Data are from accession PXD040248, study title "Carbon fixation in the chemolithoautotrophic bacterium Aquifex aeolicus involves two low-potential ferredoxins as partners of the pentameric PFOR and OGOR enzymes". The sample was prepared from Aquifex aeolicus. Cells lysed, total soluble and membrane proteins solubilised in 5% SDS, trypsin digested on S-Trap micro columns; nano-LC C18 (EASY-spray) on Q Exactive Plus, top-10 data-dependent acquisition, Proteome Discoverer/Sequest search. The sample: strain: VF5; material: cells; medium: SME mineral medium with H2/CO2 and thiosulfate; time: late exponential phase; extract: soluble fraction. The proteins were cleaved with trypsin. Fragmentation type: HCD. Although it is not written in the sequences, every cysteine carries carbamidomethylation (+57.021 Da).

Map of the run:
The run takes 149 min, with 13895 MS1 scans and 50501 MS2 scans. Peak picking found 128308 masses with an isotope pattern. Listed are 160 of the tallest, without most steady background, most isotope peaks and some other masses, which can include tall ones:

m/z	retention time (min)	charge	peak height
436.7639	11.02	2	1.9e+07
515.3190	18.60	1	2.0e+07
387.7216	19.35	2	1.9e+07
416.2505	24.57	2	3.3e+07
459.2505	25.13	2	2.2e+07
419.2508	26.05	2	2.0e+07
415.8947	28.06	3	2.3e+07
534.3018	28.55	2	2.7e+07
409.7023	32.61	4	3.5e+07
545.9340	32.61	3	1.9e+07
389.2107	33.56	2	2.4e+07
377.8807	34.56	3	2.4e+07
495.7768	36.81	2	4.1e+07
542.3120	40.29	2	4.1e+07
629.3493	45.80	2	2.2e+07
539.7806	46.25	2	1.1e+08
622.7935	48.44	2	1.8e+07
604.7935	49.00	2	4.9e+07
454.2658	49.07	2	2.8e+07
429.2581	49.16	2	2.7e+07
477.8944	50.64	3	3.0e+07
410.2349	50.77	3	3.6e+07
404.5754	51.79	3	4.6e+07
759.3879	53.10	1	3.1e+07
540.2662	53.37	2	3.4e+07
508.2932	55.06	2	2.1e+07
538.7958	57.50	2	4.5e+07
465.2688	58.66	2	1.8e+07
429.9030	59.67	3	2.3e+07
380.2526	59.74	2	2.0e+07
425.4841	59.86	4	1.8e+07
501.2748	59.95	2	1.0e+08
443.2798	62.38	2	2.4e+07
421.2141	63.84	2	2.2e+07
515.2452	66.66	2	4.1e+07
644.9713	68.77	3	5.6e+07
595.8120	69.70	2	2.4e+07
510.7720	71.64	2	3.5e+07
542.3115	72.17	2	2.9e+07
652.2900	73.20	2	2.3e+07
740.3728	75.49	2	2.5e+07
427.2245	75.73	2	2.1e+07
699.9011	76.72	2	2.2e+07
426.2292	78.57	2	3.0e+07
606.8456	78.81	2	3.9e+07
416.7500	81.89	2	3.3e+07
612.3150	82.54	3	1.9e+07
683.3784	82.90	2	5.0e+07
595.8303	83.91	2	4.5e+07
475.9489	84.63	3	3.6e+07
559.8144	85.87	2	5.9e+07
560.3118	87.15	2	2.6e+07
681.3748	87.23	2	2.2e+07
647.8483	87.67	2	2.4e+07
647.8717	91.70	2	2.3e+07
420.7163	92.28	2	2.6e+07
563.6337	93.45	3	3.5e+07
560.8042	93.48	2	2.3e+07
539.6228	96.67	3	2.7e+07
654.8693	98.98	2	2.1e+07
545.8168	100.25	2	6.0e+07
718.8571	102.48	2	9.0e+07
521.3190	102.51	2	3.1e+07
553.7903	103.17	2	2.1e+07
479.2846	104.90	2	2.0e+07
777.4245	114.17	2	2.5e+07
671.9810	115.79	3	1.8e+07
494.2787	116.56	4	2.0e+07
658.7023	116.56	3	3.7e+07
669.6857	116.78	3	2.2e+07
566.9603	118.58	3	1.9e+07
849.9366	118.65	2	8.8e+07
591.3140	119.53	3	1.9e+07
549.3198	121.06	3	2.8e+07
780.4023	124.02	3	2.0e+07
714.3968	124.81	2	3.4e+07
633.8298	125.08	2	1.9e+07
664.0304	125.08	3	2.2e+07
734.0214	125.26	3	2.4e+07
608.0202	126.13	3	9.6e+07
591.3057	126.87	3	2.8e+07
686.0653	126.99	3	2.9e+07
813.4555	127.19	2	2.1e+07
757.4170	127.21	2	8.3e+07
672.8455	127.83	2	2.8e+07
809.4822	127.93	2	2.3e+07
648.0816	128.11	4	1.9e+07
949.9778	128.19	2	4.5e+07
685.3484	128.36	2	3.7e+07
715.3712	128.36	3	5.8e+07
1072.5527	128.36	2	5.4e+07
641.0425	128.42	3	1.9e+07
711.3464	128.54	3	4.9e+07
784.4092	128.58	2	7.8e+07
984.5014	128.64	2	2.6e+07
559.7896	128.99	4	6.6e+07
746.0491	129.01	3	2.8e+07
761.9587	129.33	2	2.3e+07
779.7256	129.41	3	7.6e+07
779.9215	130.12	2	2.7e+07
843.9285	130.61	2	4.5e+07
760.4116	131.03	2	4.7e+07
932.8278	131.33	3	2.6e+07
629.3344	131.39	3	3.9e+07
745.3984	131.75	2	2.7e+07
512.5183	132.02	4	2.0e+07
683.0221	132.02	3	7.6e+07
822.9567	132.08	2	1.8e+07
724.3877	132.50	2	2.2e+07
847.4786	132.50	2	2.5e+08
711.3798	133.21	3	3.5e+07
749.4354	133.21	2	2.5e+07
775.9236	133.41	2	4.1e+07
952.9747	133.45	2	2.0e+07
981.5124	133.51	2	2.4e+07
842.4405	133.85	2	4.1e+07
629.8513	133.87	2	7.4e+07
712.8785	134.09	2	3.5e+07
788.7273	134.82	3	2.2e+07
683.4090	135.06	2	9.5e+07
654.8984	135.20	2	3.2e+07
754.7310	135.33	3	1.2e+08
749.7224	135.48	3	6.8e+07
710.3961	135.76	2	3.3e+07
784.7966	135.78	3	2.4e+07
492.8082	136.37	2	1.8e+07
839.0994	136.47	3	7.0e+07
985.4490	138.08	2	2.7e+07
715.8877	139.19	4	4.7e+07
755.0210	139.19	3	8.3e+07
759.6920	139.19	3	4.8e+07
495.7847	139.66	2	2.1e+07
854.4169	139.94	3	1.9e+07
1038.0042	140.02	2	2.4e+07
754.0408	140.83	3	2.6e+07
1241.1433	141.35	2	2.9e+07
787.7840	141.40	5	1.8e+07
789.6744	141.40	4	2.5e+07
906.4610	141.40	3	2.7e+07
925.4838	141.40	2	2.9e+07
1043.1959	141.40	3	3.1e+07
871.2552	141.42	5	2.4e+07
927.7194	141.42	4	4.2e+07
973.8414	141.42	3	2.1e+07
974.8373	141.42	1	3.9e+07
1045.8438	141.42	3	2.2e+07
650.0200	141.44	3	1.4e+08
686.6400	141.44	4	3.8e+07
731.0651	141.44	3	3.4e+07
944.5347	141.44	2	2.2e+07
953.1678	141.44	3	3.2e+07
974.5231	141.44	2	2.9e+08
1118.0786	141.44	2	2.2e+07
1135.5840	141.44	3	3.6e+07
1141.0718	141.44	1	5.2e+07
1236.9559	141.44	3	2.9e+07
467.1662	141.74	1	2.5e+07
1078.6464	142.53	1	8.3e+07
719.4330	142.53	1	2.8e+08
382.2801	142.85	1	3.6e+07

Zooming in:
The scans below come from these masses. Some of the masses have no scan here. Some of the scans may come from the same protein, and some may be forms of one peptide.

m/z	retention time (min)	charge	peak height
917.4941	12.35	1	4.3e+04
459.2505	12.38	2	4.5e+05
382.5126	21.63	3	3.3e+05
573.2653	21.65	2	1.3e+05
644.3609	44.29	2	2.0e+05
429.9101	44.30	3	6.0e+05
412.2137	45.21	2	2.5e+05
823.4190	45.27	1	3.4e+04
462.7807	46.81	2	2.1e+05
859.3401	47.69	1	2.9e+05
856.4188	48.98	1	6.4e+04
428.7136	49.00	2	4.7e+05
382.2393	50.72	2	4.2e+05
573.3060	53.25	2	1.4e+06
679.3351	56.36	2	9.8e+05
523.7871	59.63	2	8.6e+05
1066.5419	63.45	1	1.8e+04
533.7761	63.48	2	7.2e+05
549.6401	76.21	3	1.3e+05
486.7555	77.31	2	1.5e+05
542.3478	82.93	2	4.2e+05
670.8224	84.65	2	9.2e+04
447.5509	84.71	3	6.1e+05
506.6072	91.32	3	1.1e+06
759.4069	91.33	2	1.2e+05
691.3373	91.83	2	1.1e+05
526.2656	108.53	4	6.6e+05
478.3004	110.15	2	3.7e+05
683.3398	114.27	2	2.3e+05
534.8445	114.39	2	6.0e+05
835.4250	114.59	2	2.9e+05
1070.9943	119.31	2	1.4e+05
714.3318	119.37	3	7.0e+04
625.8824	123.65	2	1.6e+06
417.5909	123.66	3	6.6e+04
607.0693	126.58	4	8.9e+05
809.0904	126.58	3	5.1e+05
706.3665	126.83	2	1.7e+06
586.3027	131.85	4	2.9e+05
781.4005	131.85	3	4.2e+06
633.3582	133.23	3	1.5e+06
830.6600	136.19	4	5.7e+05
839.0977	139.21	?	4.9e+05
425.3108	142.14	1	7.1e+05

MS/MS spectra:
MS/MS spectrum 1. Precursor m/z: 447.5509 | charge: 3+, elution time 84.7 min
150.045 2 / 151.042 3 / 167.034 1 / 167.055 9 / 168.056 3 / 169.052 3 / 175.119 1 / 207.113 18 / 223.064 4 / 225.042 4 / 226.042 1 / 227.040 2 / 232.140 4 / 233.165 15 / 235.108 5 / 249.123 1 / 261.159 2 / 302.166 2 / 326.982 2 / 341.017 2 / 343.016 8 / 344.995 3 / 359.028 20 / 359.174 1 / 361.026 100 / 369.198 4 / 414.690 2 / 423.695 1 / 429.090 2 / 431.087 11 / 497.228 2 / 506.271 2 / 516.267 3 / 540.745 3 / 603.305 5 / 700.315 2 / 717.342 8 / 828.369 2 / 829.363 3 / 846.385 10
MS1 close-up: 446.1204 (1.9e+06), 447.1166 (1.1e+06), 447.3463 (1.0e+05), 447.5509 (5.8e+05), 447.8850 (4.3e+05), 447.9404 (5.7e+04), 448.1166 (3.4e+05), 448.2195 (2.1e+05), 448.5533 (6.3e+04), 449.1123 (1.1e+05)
Shortlist:
1. FISFENSFHGR | 99%
Assigned peaks: [(175.119, "y1"), (232.140, "y2"), (233.165, "a2"), (261.159, "b2"), (359.174, "y6^2"), (369.198, "y3"), (414.690, "y7-18^2"), (423.695, "y7^2"), (497.228, "y8^2"), (516.267, "y4"), (540.745, "y9^2"), (700.315, "y6-17"), (717.342, "y6"), (828.369, "y7-18"), (829.363, "y7-17"), (846.385, "y7")]

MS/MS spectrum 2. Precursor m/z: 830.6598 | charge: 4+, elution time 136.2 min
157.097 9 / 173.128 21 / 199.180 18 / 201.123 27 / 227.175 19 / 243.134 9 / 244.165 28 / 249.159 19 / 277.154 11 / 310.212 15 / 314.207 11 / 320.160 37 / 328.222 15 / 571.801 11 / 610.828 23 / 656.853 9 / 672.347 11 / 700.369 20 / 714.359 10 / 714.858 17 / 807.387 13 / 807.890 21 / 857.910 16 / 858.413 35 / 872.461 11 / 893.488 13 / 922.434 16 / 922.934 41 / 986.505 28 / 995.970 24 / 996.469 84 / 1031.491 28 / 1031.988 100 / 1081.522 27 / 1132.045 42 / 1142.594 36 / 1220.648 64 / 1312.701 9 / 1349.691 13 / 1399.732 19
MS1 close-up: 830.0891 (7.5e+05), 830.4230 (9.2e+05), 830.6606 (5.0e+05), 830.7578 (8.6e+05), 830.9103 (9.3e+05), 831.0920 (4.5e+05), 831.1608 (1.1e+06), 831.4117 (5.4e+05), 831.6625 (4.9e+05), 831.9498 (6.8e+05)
Shortlist:
1. GVYLYDEEGKEYLDFVSGIGVNSLGHAYPK | 90%
Assigned peaks: [(157.097, "b2"), (244.165, "y2"), (320.160, "b3"), (571.801, "y11^2"), (656.853, "y13^2"), (672.347, "y6"), (700.369, "y14^2"), (872.461, "y8"), (986.505, "y9"), (1142.594, "y11"), (1312.701, "y13"), (1399.732, "y14")]

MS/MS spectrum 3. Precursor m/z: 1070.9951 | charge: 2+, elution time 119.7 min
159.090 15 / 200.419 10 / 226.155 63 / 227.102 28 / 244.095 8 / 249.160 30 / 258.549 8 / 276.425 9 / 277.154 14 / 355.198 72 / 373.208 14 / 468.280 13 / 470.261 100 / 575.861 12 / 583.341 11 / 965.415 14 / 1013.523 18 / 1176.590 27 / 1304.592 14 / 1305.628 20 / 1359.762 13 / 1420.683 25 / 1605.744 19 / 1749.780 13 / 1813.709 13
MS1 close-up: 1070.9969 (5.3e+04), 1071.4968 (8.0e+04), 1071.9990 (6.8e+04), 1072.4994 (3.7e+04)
Shortlist:
1. LYDGSWNEYSQTNLPKEP | 99%
Assigned peaks: [(159.090, "imm W"), (226.155, "int(PK)"), (227.102, "y2-18"), (249.160, "a2"), (277.154, "b2"), (355.198, "y3-18"), (373.208, "y3"), (468.280, "int(LPKE)"), (470.261, "y4"), (583.341, "y5"), (965.415, "b8"), (1013.523, "y9"), (1176.590, "y10"), (1305.628, "y11"), (1605.744, "y13"), (1749.780, "y15")]

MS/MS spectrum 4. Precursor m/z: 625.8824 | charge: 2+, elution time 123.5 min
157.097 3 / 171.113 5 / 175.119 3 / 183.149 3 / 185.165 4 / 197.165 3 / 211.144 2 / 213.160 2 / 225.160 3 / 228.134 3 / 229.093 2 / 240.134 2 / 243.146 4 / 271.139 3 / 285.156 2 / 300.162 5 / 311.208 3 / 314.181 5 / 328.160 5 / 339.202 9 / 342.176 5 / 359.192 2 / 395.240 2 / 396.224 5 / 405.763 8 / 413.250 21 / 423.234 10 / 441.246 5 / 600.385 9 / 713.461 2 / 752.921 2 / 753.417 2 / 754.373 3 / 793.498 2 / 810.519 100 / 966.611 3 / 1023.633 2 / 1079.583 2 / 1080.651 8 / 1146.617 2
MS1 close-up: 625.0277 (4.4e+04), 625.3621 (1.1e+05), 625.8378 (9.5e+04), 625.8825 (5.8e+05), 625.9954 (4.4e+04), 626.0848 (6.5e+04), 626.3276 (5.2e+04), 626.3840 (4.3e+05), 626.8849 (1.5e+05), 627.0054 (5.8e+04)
Shortlist:
1. GLGGGVPIGAILAR | 99%
Assigned peaks: [(157.097, "int(GV)"), (171.113, "b2"), (175.119, "y1"), (183.149, "int(PI-28)"), (211.144, "int(PI)"), (228.134, "b3"), (271.139, "int(GGGV)"), (285.156, "b4"), (314.181, "a5"), (339.202, "int(PIGA)"), (342.176, "b5"), (405.763, "y8^2"), (413.250, "a6"), (423.234, "b6-18"), (441.246, "b6"), (600.385, "y6"), (713.461, "y7"), (793.498, "y8-17"), (810.519, "y8"), (966.611, "y10"), (1023.633, "y11"), (1080.651, "y12")]

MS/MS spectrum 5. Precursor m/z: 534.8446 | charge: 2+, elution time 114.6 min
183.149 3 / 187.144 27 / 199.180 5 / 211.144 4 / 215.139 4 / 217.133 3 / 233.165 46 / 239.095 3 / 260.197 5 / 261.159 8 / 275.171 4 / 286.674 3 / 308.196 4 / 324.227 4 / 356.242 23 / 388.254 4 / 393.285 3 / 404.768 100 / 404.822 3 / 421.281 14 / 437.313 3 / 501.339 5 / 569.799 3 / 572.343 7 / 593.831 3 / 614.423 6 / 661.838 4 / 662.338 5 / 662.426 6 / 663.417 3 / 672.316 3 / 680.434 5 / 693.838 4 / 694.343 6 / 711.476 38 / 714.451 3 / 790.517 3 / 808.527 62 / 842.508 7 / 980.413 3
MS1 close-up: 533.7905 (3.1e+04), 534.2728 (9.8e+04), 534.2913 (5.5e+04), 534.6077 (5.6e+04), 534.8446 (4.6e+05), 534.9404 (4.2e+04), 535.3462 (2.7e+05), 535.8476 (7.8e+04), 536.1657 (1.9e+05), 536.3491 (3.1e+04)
Shortlist:
1. FLPPLIIQK | 99%
Assigned peaks: [(183.149, "int(LP-28)"), (211.144, "int(LP)"), (233.165, "a2"), (261.159, "b2"), (275.171, "y2"), (308.196, "int(LPP)"), (324.227, "int(PLI)"), (356.242, "y6^2"), (388.254, "y3"), (404.768, "y7^2"), (421.281, "int(LPPL)"), (437.313, "int(PLII)"), (501.339, "y4"), (614.423, "y5"), (662.426, "int(PPLIIQ)"), (663.417, "b6-18"), (711.476, "y6"), (808.527, "y7")]

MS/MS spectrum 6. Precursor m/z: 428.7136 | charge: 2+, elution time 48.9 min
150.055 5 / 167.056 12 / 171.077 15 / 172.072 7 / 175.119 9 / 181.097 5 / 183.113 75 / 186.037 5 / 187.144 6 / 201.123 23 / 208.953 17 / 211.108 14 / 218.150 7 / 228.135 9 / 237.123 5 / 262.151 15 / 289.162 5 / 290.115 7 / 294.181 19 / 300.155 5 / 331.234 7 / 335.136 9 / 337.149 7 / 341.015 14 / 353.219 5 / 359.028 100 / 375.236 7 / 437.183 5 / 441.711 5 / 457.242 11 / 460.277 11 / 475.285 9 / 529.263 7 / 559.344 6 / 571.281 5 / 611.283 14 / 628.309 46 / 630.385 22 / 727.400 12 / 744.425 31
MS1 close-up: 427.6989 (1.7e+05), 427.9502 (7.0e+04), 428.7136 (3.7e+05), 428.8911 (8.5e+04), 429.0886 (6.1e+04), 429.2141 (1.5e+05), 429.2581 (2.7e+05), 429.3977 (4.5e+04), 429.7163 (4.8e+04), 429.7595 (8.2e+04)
Shortlist:
1. EVGNYFK | 85%
Assigned peaks: [(201.123, "a2"), (211.108, "b2-18"), (294.181, "y2"), (335.136, "int(GNY)"), (457.242, "y3"), (571.281, "y4"), (611.283, "y5-17"), (628.309, "y5")]
Probably mixed in: INAVELAK, charge 2, m/z 429.26; its peaks: y2 218.150, b2 228.135, y3 331.234, y4 460.277, y5 559.344, y6 630.385, y7 744.425

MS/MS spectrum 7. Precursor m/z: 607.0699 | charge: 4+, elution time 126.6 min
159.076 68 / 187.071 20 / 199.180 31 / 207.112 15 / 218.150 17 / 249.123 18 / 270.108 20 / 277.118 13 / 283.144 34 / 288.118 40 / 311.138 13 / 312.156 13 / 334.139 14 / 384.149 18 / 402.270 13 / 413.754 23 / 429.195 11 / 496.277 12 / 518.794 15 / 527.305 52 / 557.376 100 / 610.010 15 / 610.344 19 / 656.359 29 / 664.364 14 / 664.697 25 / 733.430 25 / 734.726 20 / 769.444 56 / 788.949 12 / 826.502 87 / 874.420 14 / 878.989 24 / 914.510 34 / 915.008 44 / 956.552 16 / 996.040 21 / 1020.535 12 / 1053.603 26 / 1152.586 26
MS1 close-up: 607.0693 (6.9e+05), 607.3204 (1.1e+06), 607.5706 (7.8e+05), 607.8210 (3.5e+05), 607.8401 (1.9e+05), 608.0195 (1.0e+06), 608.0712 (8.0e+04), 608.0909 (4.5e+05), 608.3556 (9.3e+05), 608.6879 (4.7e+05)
Shortlist:
1. TGEFYAYQHFNLKPDVIALAK | 90%
Assigned peaks: [(159.076, "b2"), (218.150, "y2"), (270.108, "b3-18"), (288.118, "b3"), (312.156, "int(PDV)"), (334.139, "int(GEF)"), (402.270, "y4"), (413.754, "y8^2"), (496.277, "int(PDVIA)"), (610.010, "y16^3"), (610.344, "y16^3+i"), (664.364, "y17^3"), (664.697, "y17^3+i"), (733.430, "y13^2"), (788.949, "y14-17^2"), (826.502, "y8"), (878.989, "y15^2"), (914.510, "y16^2"), (915.008, "y16^2+i"), (996.040, "y17^2")]
Probably mixed in: KVLDEALPGDNIGVLLR, charge 3, m/z 608.02; its peaks: y5 557.376, b6 656.359, b7 769.444, y9 956.552, y10 1053.603, b11 1152.586

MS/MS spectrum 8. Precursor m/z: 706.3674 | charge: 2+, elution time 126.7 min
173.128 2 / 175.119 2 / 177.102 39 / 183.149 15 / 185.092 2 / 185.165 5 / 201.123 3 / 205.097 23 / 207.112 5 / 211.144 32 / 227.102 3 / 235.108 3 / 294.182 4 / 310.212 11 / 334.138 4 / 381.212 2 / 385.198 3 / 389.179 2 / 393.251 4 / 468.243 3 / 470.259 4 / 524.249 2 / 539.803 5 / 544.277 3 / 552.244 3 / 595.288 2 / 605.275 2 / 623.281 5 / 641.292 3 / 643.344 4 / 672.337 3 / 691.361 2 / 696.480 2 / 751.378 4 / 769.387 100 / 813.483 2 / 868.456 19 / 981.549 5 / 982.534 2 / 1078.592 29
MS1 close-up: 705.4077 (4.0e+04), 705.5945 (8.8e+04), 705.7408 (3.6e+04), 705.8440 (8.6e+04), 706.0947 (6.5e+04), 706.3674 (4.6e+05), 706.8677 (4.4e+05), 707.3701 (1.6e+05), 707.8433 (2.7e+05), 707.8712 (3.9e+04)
Shortlist:
1. GFEPLVPGFSYAK | 99%
Assigned peaks: [(177.102, "a2"), (183.149, "int(PL-28)"), (201.123, "y2-17"), (205.097, "b2"), (207.112, "int(FS-28)"), (211.144, "int(PL)"), (227.102, "int(EP)"), (235.108, "int(FS)"), (310.212, "int(PLV)"), (334.138, "b3"), (381.212, "y3"), (385.198, "y7^2"), (389.179, "int(PGFS)"), (468.243, "y4"), (539.803, "y10^2"), (544.277, "b5"), (552.244, "int(PGFSY)"), (623.281, "int(PGFSYA)"), (643.344, "b6"), (672.337, "y6"), (751.378, "y7-18"), (769.387, "y7"), (868.456, "y8"), (981.549, "y9"), (1078.592, "y10")]

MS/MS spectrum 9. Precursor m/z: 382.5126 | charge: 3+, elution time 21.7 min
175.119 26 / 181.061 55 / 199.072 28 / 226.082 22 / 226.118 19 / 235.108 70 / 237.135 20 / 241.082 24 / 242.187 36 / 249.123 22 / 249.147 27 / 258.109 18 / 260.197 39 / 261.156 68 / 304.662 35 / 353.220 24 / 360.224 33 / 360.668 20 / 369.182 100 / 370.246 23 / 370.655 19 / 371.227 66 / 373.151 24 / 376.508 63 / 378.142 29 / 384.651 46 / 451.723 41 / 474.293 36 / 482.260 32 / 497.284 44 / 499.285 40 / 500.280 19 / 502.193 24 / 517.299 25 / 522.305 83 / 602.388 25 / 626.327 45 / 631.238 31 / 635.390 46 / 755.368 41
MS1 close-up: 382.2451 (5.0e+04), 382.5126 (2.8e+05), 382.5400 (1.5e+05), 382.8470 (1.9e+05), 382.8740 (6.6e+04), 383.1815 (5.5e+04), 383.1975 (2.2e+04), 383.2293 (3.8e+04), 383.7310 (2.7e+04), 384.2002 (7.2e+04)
Shortlist:
1. QDFEEHVNK | 99%
Assigned peaks: [(226.082, "b2-18"), (237.135, "int(HV)"), (249.147, "y4^2"), (261.156, "y2"), (304.662, "y5-18^2"), (360.224, "y3"), (369.182, "y6-18^2"), (373.151, "b3-18"), (376.508, "precursor-18^3"), (384.651, "b6-18^2"), (451.723, "y7^2"), (497.284, "y4"), (502.193, "b4-18"), (626.327, "y5"), (631.238, "b5-18"), (755.368, "y6")]

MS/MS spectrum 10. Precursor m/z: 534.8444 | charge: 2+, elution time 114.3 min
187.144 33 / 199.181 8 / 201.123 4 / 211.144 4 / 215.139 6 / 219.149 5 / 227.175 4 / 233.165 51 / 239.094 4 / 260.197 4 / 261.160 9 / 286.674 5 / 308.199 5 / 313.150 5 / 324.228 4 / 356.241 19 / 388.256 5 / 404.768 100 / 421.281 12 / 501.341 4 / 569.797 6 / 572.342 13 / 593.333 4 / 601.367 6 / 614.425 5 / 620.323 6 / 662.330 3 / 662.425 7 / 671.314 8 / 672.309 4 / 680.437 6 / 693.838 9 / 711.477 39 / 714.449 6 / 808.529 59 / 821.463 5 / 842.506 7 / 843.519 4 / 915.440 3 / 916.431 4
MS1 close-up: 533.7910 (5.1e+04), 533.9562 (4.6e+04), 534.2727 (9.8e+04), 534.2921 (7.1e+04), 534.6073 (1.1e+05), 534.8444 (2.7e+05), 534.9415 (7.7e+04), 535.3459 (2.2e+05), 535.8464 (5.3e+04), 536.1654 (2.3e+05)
The same precursor as scan 5 and at about the same time. The peaks in common include that scan's b2, y3, y4, y5, y6, y6^2, y7 and y7^2.
Shortlist:
1. FLPPLIIQK | 98%
Assigned peaks: [(199.181, "int(LI-28)"), (211.144, "int(LP)"), (227.175, "int(LI)"), (233.165, "a2"), (261.160, "b2"), (308.199, "int(LPP)"), (324.228, "int(PLI)"), (356.241, "y6^2"), (388.256, "y3"), (404.768, "y7^2"), (421.281, "int(LPPL)"), (501.341, "y4"), (614.425, "y5"), (662.425, "int(PPLIIQ)"), (711.477, "y6"), (808.529, "y7")]

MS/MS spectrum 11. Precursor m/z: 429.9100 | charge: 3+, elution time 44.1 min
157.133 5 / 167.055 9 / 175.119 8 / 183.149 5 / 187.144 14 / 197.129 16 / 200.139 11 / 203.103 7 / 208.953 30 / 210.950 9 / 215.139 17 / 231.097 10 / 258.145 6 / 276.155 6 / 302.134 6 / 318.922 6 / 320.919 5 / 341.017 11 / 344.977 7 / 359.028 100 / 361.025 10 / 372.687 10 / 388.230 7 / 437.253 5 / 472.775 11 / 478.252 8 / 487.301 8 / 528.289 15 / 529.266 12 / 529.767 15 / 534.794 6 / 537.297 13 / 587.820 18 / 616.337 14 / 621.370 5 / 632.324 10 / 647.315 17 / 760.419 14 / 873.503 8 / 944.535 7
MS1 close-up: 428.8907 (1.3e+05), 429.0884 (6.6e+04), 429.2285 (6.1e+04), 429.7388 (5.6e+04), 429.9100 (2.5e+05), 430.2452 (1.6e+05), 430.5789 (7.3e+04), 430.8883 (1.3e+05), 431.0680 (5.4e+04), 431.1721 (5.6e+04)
Shortlist:
1. LTEALKEQVEK | 99%
Assigned peaks: [(187.144, "a2"), (197.129, "b2-18"), (215.139, "b2"), (258.145, "y2-18"), (276.155, "y2"), (302.134, "int(TEA)"), (437.253, "y7^2"), (472.775, "y8^2"), (528.289, "y9-18^2"), (537.297, "y9^2"), (587.820, "y10^2"), (632.324, "y5"), (760.419, "y6"), (873.503, "y7"), (944.535, "y8")]

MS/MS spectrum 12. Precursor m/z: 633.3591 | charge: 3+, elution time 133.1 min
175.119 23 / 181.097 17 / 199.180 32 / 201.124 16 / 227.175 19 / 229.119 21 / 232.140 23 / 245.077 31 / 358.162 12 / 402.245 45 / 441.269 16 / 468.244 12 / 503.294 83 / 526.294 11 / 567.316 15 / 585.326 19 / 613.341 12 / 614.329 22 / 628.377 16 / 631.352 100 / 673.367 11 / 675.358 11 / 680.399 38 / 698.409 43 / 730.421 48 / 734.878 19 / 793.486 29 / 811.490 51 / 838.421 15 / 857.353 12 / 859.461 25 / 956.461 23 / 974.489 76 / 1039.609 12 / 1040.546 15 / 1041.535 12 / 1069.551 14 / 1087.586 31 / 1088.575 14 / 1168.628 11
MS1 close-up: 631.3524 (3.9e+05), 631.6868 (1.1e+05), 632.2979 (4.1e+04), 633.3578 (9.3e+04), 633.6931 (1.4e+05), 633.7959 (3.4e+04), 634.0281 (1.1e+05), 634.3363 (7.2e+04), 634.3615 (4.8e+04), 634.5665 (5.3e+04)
Shortlist:
1. EKDVLLIIDEVQTGIGR | 98%
Assigned peaks: [(175.119, "y1"), (199.180, "int(LL-28)"), (201.124, "int(ID-28)"), (227.175, "int(LL)"), (229.119, "int(ID)"), (232.140, "y2"), (245.077, "int(DE)"), (358.162, "int(IDE)"), (402.245, "y4"), (441.269, "int(DVLL)"), (503.294, "y5"), (567.316, "b5-18"), (585.326, "b5"), (613.341, "y6-18"), (614.329, "y6-17"), (631.352, "y6"), (680.399, "b6-18"), (698.409, "b6"), (730.421, "y7"), (793.486, "b7-18"), (811.490, "b7"), (859.461, "y8"), (974.489, "y9"), (1039.609, "b9"), (1069.551, "y10-18"), (1087.586, "y10")]

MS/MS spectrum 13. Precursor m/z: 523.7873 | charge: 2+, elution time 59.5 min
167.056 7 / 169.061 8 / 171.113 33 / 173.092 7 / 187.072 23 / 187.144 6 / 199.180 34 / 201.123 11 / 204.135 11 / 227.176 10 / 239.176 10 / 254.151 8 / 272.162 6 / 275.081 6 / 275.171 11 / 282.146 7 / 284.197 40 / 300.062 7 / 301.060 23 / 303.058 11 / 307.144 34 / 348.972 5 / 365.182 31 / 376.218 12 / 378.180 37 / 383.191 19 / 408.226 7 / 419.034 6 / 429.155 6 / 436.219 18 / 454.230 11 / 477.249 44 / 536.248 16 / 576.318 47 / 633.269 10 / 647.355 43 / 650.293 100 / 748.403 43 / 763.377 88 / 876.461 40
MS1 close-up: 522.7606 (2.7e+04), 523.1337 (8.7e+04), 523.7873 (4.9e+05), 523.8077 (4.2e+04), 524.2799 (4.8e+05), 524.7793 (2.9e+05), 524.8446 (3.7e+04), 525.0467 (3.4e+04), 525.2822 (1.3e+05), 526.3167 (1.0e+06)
Shortlist:
1. GLLINCTAGK | 99%
Assigned peaks: [(171.113, "b2"), (173.092, "int(TA)"), (199.180, "int(LL-28)"), (204.135, "y2"), (227.176, "int(LL)"), (275.081, "int(NC)"), (275.171, "y3"), (284.197, "b3"), (376.218, "y4"), (536.248, "y5"), (633.269, "y6-17"), (650.293, "y6"), (763.377, "y7"), (876.461, "y8")]

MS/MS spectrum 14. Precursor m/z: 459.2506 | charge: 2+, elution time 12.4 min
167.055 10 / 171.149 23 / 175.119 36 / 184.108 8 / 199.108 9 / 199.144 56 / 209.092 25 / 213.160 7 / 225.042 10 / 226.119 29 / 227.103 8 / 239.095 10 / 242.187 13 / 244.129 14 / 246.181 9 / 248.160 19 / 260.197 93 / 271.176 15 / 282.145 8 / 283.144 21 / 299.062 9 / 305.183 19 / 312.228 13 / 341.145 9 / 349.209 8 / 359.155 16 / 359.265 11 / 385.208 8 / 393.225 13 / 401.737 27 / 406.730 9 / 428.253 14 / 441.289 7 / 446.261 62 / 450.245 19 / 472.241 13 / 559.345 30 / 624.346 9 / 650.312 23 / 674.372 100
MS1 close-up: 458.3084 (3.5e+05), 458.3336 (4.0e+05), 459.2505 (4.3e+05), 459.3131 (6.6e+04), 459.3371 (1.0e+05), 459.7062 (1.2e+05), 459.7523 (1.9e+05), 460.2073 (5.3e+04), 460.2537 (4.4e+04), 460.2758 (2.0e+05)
Shortlist:
1. DKDLPTTK | 99%
Assigned peaks: [(199.108, "int(PT)"), (226.119, "b2-18"), (227.103, "b2-17"), (244.129, "b2"), (248.160, "y2"), (341.145, "b3-18"), (349.209, "y3"), (359.155, "b3"), (393.225, "y7-17^2"), (401.737, "y7^2"), (428.253, "y4-18"), (446.261, "y4"), (450.245, "precursor-18^2"), (472.241, "b4"), (559.345, "y5"), (674.372, "y6")]

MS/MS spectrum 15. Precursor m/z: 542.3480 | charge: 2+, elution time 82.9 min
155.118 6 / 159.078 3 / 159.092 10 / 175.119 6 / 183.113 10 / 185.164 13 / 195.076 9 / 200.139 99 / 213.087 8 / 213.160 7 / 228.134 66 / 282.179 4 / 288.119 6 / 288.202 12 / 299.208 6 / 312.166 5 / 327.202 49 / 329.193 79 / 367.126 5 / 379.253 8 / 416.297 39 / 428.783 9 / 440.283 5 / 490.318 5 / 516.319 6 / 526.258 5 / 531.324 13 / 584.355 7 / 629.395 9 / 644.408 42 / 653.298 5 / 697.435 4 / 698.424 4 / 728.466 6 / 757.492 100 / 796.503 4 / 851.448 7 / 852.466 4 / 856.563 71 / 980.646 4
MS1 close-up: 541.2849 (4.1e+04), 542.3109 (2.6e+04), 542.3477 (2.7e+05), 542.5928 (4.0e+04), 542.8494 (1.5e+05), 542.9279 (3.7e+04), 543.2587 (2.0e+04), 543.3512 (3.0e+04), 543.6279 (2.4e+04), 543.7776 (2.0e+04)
Shortlist:
1. NLVIIDLRK | 99%
Assigned peaks: [(185.164, "int(LV-28)"), (200.139, "a2"), (213.160, "int(LV)"), (228.134, "b2"), (299.208, "a3"), (327.202, "b3"), (379.253, "y6^2"), (416.297, "y3"), (428.783, "y7^2"), (440.283, "b4"), (531.324, "y4"), (644.408, "y5"), (757.492, "y6"), (856.563, "y7")]

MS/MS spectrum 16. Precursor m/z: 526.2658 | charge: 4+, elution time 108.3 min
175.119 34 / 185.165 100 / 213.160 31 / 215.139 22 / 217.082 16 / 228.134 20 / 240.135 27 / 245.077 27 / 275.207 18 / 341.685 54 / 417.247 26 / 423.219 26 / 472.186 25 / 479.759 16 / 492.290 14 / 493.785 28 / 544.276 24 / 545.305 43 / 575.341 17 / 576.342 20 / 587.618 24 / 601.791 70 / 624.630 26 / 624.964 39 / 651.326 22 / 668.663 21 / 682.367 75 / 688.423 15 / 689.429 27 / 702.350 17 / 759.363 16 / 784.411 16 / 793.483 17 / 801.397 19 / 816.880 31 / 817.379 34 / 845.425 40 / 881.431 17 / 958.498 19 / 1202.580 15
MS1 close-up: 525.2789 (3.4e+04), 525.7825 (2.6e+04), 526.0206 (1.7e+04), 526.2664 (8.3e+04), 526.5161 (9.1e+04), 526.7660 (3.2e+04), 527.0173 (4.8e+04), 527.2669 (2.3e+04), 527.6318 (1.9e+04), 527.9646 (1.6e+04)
Shortlist:
1. VIEKDDTVDELYHQLER | 99%
Assigned peaks: [(175.119, "y1"), (185.165, "a2"), (213.160, "b2"), (217.082, "int(DT)"), (245.077, "int(DE)"), (341.685, "y5^2"), (417.247, "y3"), (423.219, "y6^2"), (479.759, "y7^2"), (544.276, "y8^2"), (545.305, "y4"), (587.618, "y14^3"), (601.791, "y9^2"), (651.326, "y10^2"), (682.367, "y5"), (759.363, "y12^2"), (801.397, "b7"), (816.880, "y13^2"), (817.379, "y13^2+i"), (845.425, "y6"), (958.498, "y7"), (1202.580, "y9")]

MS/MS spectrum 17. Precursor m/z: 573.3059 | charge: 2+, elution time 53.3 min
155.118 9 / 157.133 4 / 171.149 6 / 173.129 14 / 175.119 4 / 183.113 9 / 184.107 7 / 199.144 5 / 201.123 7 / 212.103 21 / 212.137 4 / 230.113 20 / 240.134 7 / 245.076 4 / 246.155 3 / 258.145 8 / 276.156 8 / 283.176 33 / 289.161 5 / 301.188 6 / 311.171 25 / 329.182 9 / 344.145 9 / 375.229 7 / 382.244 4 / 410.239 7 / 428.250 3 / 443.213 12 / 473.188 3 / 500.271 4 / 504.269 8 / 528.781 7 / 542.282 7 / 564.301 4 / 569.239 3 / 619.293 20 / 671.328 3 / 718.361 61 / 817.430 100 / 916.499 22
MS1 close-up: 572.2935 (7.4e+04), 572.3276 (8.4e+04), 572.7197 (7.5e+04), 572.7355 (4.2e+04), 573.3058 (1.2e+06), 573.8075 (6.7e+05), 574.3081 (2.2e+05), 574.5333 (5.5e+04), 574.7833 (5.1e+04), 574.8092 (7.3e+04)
Shortlist:
1. AGTVVVDEVEK | 99%
Assigned peaks: [(171.149, "int(VV-28)"), (173.129, "int(TV-28)"), (183.113, "int(TV-18)"), (199.144, "int(VV)"), (201.123, "int(TV)"), (212.103, "b3-18"), (230.113, "b3"), (245.076, "int(DE)"), (258.145, "y2-18"), (276.156, "y2"), (301.188, "a4"), (311.171, "b4-18"), (329.182, "b4"), (344.145, "int(VDE)"), (410.239, "b5-18"), (428.250, "b5"), (443.213, "int(VVDE)"), (473.188, "int(DEVE)"), (500.271, "y9-18^2"), (504.269, "y4"), (528.781, "y10-18^2"), (564.301, "precursor-18^2"), (619.293, "y5"), (718.361, "y6"), (817.430, "y7"), (916.499, "y8")]

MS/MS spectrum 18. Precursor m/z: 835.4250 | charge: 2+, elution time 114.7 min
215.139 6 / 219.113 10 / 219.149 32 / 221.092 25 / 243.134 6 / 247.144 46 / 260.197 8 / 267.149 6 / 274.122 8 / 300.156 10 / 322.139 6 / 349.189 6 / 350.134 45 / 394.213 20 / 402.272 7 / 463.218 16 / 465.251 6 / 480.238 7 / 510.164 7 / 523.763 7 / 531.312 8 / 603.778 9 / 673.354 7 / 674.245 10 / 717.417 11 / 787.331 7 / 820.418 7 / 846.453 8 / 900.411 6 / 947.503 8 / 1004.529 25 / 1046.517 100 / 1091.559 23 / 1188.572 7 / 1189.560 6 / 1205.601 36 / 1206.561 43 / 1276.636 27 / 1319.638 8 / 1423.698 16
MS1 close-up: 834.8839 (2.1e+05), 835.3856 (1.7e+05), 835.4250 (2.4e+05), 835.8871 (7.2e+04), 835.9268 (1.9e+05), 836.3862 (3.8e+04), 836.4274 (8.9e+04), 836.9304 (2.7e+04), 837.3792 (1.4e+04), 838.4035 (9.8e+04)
Shortlist:
1. VFFANSGTESVEAAIK | 99%
Assigned peaks: [(219.113, "int(FA)"), (219.149, "a2"), (247.144, "b2"), (260.197, "y2"), (300.156, "int(VEA)"), (394.213, "b3"), (402.272, "y4"), (465.251, "b4"), (531.312, "y5"), (717.417, "y7"), (846.453, "y8"), (947.503, "y9"), (1004.529, "y10"), (1091.559, "y11"), (1188.572, "y12-17"), (1205.601, "y12"), (1276.636, "y13"), (1423.698, "y14")]
Probably mixed in: YGELCPECTADLLK, charge 2, m/z 834.88; its peaks: b2 221.092, b3 350.134, b4 463.218, y7 820.418, y9 1046.517, y11 1319.638

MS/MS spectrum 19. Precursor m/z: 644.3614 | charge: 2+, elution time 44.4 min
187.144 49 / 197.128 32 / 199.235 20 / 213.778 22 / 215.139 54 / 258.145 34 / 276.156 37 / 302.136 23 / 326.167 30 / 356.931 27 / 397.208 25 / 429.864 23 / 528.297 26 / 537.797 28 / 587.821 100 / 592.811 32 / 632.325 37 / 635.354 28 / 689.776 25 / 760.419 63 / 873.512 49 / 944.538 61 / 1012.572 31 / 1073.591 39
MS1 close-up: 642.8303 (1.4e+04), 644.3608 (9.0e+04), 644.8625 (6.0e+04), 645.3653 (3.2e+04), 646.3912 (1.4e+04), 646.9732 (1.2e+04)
The same neutral mass as scan 11, at another charge and at about the same time. The peaks in common include that scan's b2, y2, y5, y6, y7, y8 and y10^2.
Shortlist:
1. LTEALKEQVEK | 99%
Assigned peaks: [(187.144, "a2"), (197.128, "b2-18"), (215.139, "b2"), (258.145, "y2-18"), (276.156, "y2"), (302.136, "int(TEA)"), (326.167, "b3-18"), (397.208, "b4-18"), (528.297, "b5"), (587.821, "y10^2"), (632.325, "y5"), (635.354, "precursor-18^2"), (760.419, "y6"), (873.512, "y7"), (944.538, "y8"), (1012.572, "b9"), (1073.591, "y9")]

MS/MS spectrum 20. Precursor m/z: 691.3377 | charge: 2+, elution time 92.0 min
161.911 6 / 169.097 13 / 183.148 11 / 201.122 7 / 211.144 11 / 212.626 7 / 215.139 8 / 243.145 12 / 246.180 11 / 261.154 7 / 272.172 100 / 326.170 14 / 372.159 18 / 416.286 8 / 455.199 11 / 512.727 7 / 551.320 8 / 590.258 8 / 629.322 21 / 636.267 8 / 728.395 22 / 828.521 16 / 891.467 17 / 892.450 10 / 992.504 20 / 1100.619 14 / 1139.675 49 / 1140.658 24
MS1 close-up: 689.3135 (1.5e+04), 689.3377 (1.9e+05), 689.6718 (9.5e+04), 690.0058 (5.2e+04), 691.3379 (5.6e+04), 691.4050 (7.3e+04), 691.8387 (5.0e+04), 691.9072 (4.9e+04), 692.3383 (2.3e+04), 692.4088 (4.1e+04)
Shortlist:
1. ELM(ox)TYVLEDPR | 99%
Assigned peaks: [(215.139, "a2"), (272.172, "y2"), (326.170, "b3-64"), (372.159, "b3-18"), (629.322, "y5"), (636.267, "b5-18"), (728.395, "y6"), (891.467, "y7"), (992.504, "y8")]

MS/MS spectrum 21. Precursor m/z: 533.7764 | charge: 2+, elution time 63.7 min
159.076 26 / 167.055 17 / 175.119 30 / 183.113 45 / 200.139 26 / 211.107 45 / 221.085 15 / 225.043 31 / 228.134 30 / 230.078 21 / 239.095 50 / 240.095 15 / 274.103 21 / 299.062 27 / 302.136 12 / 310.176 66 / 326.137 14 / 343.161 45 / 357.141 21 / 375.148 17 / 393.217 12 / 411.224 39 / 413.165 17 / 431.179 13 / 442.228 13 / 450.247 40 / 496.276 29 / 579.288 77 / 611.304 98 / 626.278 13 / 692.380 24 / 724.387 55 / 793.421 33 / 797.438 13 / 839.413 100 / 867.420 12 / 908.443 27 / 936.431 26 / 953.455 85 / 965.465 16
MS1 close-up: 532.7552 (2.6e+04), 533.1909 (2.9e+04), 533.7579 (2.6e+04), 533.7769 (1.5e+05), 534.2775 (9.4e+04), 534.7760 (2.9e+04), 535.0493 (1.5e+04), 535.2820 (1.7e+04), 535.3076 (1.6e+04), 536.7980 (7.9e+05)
Shortlist:
1. LNDIDSVYK | 99%
Assigned peaks: [(200.139, "a2"), (211.107, "b2-17"), (228.134, "b2"), (230.078, "int(ND)"), (302.136, "int(DSV)"), (310.176, "y2"), (326.137, "b3-17"), (343.161, "b3"), (431.179, "int(DIDS)"), (496.276, "y4"), (611.304, "y5"), (724.387, "y6"), (839.413, "y7"), (936.431, "y8-17"), (953.455, "y8")]
Probably mixed in: TGDTIEGFAR, charge 2, m/z 533.76; its peaks: b2 159.076, y1 175.119, b3 274.103, b4 375.148, y4 450.247, y5 579.288, y7 793.421, y8 908.443, y9 965.465

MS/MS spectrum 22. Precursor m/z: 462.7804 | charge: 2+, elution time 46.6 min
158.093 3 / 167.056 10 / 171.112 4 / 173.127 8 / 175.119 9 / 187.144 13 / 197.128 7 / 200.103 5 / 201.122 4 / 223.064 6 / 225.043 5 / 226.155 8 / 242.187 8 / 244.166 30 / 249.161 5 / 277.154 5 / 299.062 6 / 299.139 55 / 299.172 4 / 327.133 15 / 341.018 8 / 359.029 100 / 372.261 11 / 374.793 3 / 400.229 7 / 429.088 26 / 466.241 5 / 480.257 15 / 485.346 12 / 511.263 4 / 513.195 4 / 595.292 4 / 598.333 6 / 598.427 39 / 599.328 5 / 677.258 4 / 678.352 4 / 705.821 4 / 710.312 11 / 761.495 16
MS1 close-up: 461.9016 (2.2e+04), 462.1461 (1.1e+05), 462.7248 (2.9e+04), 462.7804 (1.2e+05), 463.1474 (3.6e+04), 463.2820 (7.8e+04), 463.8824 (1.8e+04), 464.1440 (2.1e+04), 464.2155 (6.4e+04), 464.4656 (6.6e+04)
Shortlist:
1. YYLLKPK | 99%
Assigned peaks: [(226.155, "y2-18"), (244.166, "y2"), (299.139, "a2"), (327.133, "b2"), (372.261, "y3"), (485.346, "y4"), (598.427, "y5"), (761.495, "y6")]

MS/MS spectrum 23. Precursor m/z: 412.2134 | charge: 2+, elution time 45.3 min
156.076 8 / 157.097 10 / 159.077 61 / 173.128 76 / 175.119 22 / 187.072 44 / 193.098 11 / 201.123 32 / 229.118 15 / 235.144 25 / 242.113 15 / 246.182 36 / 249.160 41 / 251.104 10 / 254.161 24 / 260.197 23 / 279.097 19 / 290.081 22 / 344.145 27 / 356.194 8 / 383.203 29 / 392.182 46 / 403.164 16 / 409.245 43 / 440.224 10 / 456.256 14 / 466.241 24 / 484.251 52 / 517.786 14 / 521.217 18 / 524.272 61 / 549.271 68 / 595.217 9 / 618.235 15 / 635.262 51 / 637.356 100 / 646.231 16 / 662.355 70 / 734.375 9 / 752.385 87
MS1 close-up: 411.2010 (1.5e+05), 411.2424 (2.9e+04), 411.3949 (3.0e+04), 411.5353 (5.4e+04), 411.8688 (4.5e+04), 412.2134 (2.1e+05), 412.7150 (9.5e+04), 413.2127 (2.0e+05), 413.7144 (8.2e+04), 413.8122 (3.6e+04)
Shortlist:
1. ADLDYVK | 99%
Assigned peaks: [(159.077, "a2"), (187.072, "b2"), (246.182, "y2"), (344.145, "int(DLD)"), (392.182, "int(LDY)"), (409.245, "y3"), (524.272, "y4"), (637.356, "y5"), (734.375, "y6-18"), (752.385, "y6")]

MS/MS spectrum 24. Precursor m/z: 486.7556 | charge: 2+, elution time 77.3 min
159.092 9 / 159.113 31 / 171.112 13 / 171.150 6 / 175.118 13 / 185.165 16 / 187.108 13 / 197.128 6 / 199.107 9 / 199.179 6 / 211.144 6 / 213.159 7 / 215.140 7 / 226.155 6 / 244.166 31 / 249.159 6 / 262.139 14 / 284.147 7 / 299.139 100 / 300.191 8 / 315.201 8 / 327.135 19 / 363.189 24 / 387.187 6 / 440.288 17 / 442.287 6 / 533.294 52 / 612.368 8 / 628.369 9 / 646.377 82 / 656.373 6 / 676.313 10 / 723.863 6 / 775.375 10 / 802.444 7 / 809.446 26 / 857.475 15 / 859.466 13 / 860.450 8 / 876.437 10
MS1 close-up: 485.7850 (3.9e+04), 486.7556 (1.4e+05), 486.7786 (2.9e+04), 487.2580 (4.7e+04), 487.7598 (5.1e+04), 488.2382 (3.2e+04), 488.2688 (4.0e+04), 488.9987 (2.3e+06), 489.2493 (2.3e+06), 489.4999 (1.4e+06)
Shortlist:
1. YYLGLTDK | 99%
Assigned peaks: [(171.112, "int(LG)"), (197.128, "int(LT-18)"), (215.140, "int(LT)"), (262.139, "y2"), (299.139, "a2"), (327.135, "b2"), (363.189, "y3"), (387.187, "int(GLTD)"), (533.294, "y5"), (628.369, "y6-18"), (646.377, "y6"), (809.446, "y7")]

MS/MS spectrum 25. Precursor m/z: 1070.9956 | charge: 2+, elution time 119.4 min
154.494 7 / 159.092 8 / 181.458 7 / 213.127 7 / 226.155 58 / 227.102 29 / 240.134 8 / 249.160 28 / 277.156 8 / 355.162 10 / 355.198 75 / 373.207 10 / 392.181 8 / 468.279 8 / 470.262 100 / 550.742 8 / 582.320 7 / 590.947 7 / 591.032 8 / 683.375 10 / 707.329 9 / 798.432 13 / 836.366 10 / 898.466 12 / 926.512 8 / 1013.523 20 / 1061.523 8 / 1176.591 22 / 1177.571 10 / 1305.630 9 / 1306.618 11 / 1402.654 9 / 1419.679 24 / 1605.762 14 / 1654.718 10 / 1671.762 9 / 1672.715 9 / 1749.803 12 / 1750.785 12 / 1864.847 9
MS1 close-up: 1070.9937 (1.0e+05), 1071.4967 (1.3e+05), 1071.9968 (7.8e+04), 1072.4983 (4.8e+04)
Same precursor as scan 3 and at about the same time. Recurring here: scan 3's b2, y3, y4, y9, y10, y11, y13 and y15.
Shortlist:
1. LYDGSWNEYSQTNLPKEP | 99%
Assigned peaks: [(159.092, "imm W"), (226.155, "int(PK)"), (227.102, "y2-18"), (249.160, "a2"), (277.156, "b2"), (355.198, "y3-18"), (373.207, "y3"), (392.181, "b3"), (468.279, "int(LPKE)"), (470.262, "y4"), (798.432, "y7"), (836.366, "b7"), (926.512, "y8"), (1013.523, "y9"), (1176.591, "y10"), (1305.630, "y11"), (1402.654, "y12-17"), (1419.679, "y12"), (1605.762, "y13"), (1654.718, "b14-17"), (1671.762, "b14"), (1749.803, "y15"), (1750.785, "b15-18"), (1864.847, "y16")]

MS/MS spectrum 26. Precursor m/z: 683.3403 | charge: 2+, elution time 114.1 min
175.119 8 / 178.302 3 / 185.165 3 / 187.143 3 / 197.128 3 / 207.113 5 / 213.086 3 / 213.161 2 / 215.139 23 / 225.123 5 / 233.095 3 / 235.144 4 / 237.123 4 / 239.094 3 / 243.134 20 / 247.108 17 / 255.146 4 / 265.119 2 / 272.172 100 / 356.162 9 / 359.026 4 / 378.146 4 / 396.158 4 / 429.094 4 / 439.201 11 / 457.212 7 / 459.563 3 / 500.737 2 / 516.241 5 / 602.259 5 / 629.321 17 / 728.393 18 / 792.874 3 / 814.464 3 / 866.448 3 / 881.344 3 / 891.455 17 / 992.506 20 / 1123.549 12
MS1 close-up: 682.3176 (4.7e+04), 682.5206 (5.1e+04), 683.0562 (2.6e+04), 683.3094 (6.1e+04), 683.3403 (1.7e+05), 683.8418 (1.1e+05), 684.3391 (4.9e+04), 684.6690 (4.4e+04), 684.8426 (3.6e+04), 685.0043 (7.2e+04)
Against scan 20, the neutral mass is about 15.99 Da lighter. Recurring here: scan 20's y2, y5, y6, y7 and y8.
Shortlist:
1. ELMTYVLEDPR | 99%
Assigned peaks: [(175.119, "y1"), (185.165, "int(VL-28)"), (213.086, "int(DP)"), (213.161, "int(VL)"), (215.139, "a2"), (225.123, "b2-18"), (233.095, "int(MT)"), (237.123, "int(TY-28)"), (243.134, "b2"), (247.108, "int(TY-18)"), (255.146, "y2-17"), (265.119, "int(TY)"), (272.172, "y2"), (356.162, "b3-18"), (378.146, "int(MTY-18)"), (396.158, "int(MTY)"), (457.212, "b4-18"), (516.241, "y4"), (629.321, "y5"), (728.393, "y6"), (891.455, "y7"), (992.506, "y8"), (1123.549, "y9")]

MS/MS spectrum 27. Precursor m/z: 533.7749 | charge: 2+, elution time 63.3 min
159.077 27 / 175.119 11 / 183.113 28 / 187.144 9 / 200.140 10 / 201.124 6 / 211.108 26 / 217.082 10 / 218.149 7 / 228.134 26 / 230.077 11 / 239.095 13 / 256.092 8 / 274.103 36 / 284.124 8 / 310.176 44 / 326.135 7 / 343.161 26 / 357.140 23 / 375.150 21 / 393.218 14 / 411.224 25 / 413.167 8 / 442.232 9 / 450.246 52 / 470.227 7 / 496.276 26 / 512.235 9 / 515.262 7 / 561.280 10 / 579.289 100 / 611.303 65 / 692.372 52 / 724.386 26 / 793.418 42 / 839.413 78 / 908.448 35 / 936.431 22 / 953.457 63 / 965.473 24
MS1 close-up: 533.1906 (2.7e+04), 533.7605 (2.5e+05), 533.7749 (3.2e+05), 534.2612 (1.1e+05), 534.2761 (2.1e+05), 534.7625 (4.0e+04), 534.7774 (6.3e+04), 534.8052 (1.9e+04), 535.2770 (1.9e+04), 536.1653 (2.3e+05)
Same precursor as scan 21 and at about the same time. Recurring here: that scan's b2, b3, y2, y4, y5, y6, y7 and y8.
Shortlist:
1. LNDIDSVYK | 99%
Assigned peaks: [(200.140, "a2"), (211.108, "b2-17"), (228.134, "b2"), (230.077, "int(ND)"), (310.176, "y2"), (326.135, "b3-17"), (343.161, "b3"), (496.276, "y4"), (611.303, "y5"), (724.386, "y6"), (839.413, "y7"), (936.431, "y8-17"), (953.457, "y8")]
Probably mixed in: TGDTIEGFAR, charge 2, m/z 533.76; its peaks: b2 159.077, y1 175.119, b3 274.103, b4 375.150, y4 450.246, y5 579.289, y6 692.372, y7 793.418, y8 908.448, y9 965.473

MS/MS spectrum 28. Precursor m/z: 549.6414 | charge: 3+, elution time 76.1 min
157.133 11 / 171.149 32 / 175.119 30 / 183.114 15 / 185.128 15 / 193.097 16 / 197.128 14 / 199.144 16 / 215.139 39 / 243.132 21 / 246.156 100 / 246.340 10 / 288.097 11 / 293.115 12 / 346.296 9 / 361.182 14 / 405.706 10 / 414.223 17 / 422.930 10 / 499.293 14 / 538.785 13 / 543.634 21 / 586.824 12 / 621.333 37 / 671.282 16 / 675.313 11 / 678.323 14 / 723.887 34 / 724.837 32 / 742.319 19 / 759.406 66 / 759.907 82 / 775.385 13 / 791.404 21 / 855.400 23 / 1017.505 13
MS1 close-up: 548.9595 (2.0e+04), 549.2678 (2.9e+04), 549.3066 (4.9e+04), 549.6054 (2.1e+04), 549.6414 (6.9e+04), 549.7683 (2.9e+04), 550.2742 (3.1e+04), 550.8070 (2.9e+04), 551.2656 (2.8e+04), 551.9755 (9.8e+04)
Shortlist:
1. KALNREDVVFLDAR at M+1 | 99%
Assigned peaks: [(157.133, "int(AL-28)"), (171.149, "int(VV-28)"), (175.119, "y1"), (183.114, "b2-17"), (185.128, "int(AL)"), (199.144, "int(VV)"), (246.156, "y2"), (361.182, "y3"), (405.706, "b7-17^2"), (414.223, "b7^2"), (543.634, "precursor-17^3"), (586.824, "b10^2"), (621.333, "y5"), (723.887, "y12^2"), (759.406, "y13^2"), (759.907, "y13^2+i")]

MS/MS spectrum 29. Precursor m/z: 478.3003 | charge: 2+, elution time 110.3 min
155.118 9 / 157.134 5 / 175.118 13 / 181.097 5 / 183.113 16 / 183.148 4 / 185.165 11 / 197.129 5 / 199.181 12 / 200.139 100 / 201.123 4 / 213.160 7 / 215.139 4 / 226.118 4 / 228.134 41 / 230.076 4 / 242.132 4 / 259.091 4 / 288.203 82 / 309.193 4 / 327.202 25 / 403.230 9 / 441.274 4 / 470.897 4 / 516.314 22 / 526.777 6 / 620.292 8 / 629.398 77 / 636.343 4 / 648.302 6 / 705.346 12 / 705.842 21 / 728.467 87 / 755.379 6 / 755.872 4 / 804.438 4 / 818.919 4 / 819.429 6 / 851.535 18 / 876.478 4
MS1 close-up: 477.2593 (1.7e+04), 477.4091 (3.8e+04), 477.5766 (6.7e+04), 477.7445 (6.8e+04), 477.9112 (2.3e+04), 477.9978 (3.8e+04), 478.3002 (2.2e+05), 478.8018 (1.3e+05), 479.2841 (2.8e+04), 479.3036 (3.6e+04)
Against scan 15, the neutral mass is about 128.10 Da lighter. Shared peaks include scan 15's b2 and b3. Moved by the same mass: that scan's y3 to 288.203 (y2 here), y4 to 403.230 (y3 here), y5 to 516.314 (y4 here), y6 to 629.398 (y5 here), y7 to 728.467 (y6 here).
Shortlist:
1. NLVIIDLR | 99%
Assigned peaks: [(175.118, "y1"), (185.165, "int(LV-28)"), (200.139, "a2"), (213.160, "int(LV)"), (228.134, "b2"), (288.203, "y2"), (309.193, "b3-18"), (327.202, "b3"), (403.230, "y3"), (516.314, "y4"), (629.398, "y5"), (728.467, "y6")]

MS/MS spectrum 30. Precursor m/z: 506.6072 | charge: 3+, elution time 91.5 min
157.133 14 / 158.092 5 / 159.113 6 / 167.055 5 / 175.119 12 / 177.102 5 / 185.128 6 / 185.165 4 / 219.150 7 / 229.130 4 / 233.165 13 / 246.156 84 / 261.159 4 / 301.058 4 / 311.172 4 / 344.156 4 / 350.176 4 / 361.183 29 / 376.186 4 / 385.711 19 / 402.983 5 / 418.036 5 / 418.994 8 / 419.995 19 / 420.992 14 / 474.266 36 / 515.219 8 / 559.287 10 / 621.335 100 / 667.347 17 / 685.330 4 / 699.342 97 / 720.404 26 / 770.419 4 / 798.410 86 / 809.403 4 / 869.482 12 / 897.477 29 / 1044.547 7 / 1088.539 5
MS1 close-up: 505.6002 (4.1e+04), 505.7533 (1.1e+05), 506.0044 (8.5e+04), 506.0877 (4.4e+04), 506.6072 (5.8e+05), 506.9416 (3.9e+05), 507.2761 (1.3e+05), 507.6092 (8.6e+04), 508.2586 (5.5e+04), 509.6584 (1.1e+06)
Shortlist:
1. ALNREDVVFLDAR | 99%
Assigned peaks: [(157.133, "a2"), (158.092, "y1-17"), (175.119, "y1"), (185.128, "b2"), (229.130, "y2-17"), (233.165, "int(FL-28)"), (246.156, "y2"), (261.159, "int(FL)"), (311.172, "y5^2"), (344.156, "y3-17"), (350.176, "b6^2"), (361.183, "y3"), (376.186, "int(FLD)"), (474.266, "y4"), (515.219, "int(NRED)"), (621.335, "y5"), (667.347, "y11^2"), (699.342, "b6"), (720.404, "y6"), (770.419, "a7"), (798.410, "b7"), (869.482, "a8"), (897.477, "b8"), (1044.547, "b9")]

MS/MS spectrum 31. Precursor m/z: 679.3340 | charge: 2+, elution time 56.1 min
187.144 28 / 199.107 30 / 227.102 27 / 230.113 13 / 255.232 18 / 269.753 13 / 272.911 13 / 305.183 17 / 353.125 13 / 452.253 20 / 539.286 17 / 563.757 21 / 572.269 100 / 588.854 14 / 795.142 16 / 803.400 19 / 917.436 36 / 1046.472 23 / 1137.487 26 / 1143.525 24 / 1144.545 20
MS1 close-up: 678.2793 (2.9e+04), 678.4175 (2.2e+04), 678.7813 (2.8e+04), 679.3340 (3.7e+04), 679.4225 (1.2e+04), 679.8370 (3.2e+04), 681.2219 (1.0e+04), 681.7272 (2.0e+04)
Shortlist:
1. LTPENTYYATGK | 99%
Assigned peaks: [(187.144, "a2"), (199.107, "int(TP)"), (227.102, "int(PE)"), (230.113, "int(ATG)"), (305.183, "y3"), (539.286, "y5"), (563.757, "y10-17^2"), (572.269, "y10^2"), (803.400, "y7"), (917.436, "y8"), (1046.472, "y9"), (1137.487, "b10-17"), (1143.525, "y10")]

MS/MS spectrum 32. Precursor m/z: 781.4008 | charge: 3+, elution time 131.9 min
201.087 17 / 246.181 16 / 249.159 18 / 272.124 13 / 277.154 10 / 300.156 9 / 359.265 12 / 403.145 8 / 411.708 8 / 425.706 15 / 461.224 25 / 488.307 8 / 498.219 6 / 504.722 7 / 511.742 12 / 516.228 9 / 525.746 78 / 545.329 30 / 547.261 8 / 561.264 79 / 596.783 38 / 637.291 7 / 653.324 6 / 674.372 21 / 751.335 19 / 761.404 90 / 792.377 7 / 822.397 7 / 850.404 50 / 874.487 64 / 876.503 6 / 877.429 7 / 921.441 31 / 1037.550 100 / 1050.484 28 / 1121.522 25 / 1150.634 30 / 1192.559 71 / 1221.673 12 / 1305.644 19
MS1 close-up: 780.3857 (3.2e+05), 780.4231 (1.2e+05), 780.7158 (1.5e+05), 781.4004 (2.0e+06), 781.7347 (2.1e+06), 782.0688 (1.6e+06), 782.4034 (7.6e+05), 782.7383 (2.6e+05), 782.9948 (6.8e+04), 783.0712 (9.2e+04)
Shortlist:
1. IADHAENVAEAAIYLSEGEIVK | 99%
Assigned peaks: [(201.087, "int(AE)"), (246.181, "y2"), (249.159, "int(IY-28)"), (272.124, "int(AEA)"), (277.154, "int(IY)"), (300.156, "b3"), (359.265, "y3"), (403.145, "int(SEGE)"), (425.706, "b8^2"), (461.224, "b9^2"), (488.307, "y4"), (525.746, "b10^2"), (545.329, "y5"), (561.264, "b11^2"), (596.783, "b12^2"), (637.291, "b6"), (653.324, "b13^2"), (674.372, "y6"), (751.335, "b7"), (761.404, "y7"), (850.404, "b8"), (874.487, "y8"), (921.441, "b9"), (1037.550, "y9"), (1050.484, "b10"), (1121.522, "b11"), (1150.634, "y10"), (1192.559, "b12"), (1221.673, "y11"), (1305.644, "b13")]

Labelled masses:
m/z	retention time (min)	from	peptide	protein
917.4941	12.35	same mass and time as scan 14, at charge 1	DKDLPTTK	rhdA2
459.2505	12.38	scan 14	DKDLPTTK	rhdA2
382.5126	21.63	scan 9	QDFEEHVNK	rhdA2
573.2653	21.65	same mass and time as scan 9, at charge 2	QDFEEHVNK	rhdA2
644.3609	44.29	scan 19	LTEALKEQVEK	argD
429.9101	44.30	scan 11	LTEALKEQVEK	argD
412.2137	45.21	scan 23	ADLDYVK	rhdA2
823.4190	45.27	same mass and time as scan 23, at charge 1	ADLDYVK	rhdA2
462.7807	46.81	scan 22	YYLLKPK	rhdA2
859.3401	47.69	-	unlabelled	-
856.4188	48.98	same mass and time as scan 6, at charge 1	EVGNYFK	argD
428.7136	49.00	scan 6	EVGNYFK	argD
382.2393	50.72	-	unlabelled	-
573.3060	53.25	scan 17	AGTVVVDEVEK	argD
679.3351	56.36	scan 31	LTPENTYYATGK	rpsI
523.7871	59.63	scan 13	GLLINCTAGK	argD
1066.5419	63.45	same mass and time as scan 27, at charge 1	LNDIDSVYK	argD
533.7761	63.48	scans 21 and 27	LNDIDSVYK	argD
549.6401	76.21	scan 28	KALNREDVVFLDAR at M+1	rhdA2
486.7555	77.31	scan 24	YYLGLTDK	rhdA2
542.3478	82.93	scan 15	NLVIIDLRK	rhdA2
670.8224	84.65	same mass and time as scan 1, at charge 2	FISFENSFHGR	argD
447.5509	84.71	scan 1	FISFENSFHGR	argD
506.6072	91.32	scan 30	ALNREDVVFLDAR	rhdA2
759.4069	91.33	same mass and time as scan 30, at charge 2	ALNREDVVFLDAR	rhdA2
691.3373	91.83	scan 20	ELM(ox)TYVLEDPR	phoU
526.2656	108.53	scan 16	VIEKDDTVDELYHQLER	phoU
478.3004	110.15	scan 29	NLVIIDLR	rhdA2
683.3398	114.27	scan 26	ELMTYVLEDPR	phoU
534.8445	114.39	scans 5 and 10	FLPPLIIQK	argD
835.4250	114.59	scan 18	VFFANSGTESVEAAIK	argD
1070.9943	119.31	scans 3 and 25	LYDGSWNEYSQTNLPKEP	rhdA2
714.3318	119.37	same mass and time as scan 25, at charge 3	LYDGSWNEYSQTNLPKEP	rhdA2
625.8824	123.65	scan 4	GLGGGVPIGAILAR	argD
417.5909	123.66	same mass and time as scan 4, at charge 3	GLGGGVPIGAILAR	argD
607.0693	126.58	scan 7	TGEFYAYQHFNLKPDVIALAK	argD
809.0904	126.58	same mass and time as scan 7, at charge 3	TGEFYAYQHFNLKPDVIALAK	argD
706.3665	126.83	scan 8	GFEPLVPGFSYAK	argD
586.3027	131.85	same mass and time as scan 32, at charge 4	IADHAENVAEAAIYLSEGEIVK	phoU
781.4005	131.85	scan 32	IADHAENVAEAAIYLSEGEIVK	phoU
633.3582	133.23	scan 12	EKDVLLIIDEVQTGIGR	argD
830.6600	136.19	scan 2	GVYLYDEEGKEYLDFVSGIGVNSLGHAYPK	argD
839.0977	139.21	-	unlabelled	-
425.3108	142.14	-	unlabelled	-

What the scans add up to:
- Scans 1, 2, 4, 5, 6, 7, 8, 10, 11, 12, 13, 17, 18, 19, 21 and 27: 13 peptides of Acetylornithine aminotransferase (argD, O66442). These scans cover residues 20-60, 90-105, 121-131, 147-168, 205-256, 281-291, 298-304, 341-350 and 354-362 of its 376 residues.
- Scans 3, 9, 14, 15, 22, 23, 24, 25, 28, 29 and 30: 10 peptides of Sulfurtransferase (rhdA2, O67668). These scans cover residues 35-43, 134-141, 162-182, 210-218, 223-229, 266-273 and 276-293 of its 293 residues.
- Scans 16, 20, 26 and 32: 3 peptides of Phosphate-specific transport system accessory protein PhoU homolog (phoU, O67053). These scans cover residues 146-173 and 191-212 of its 221 residues.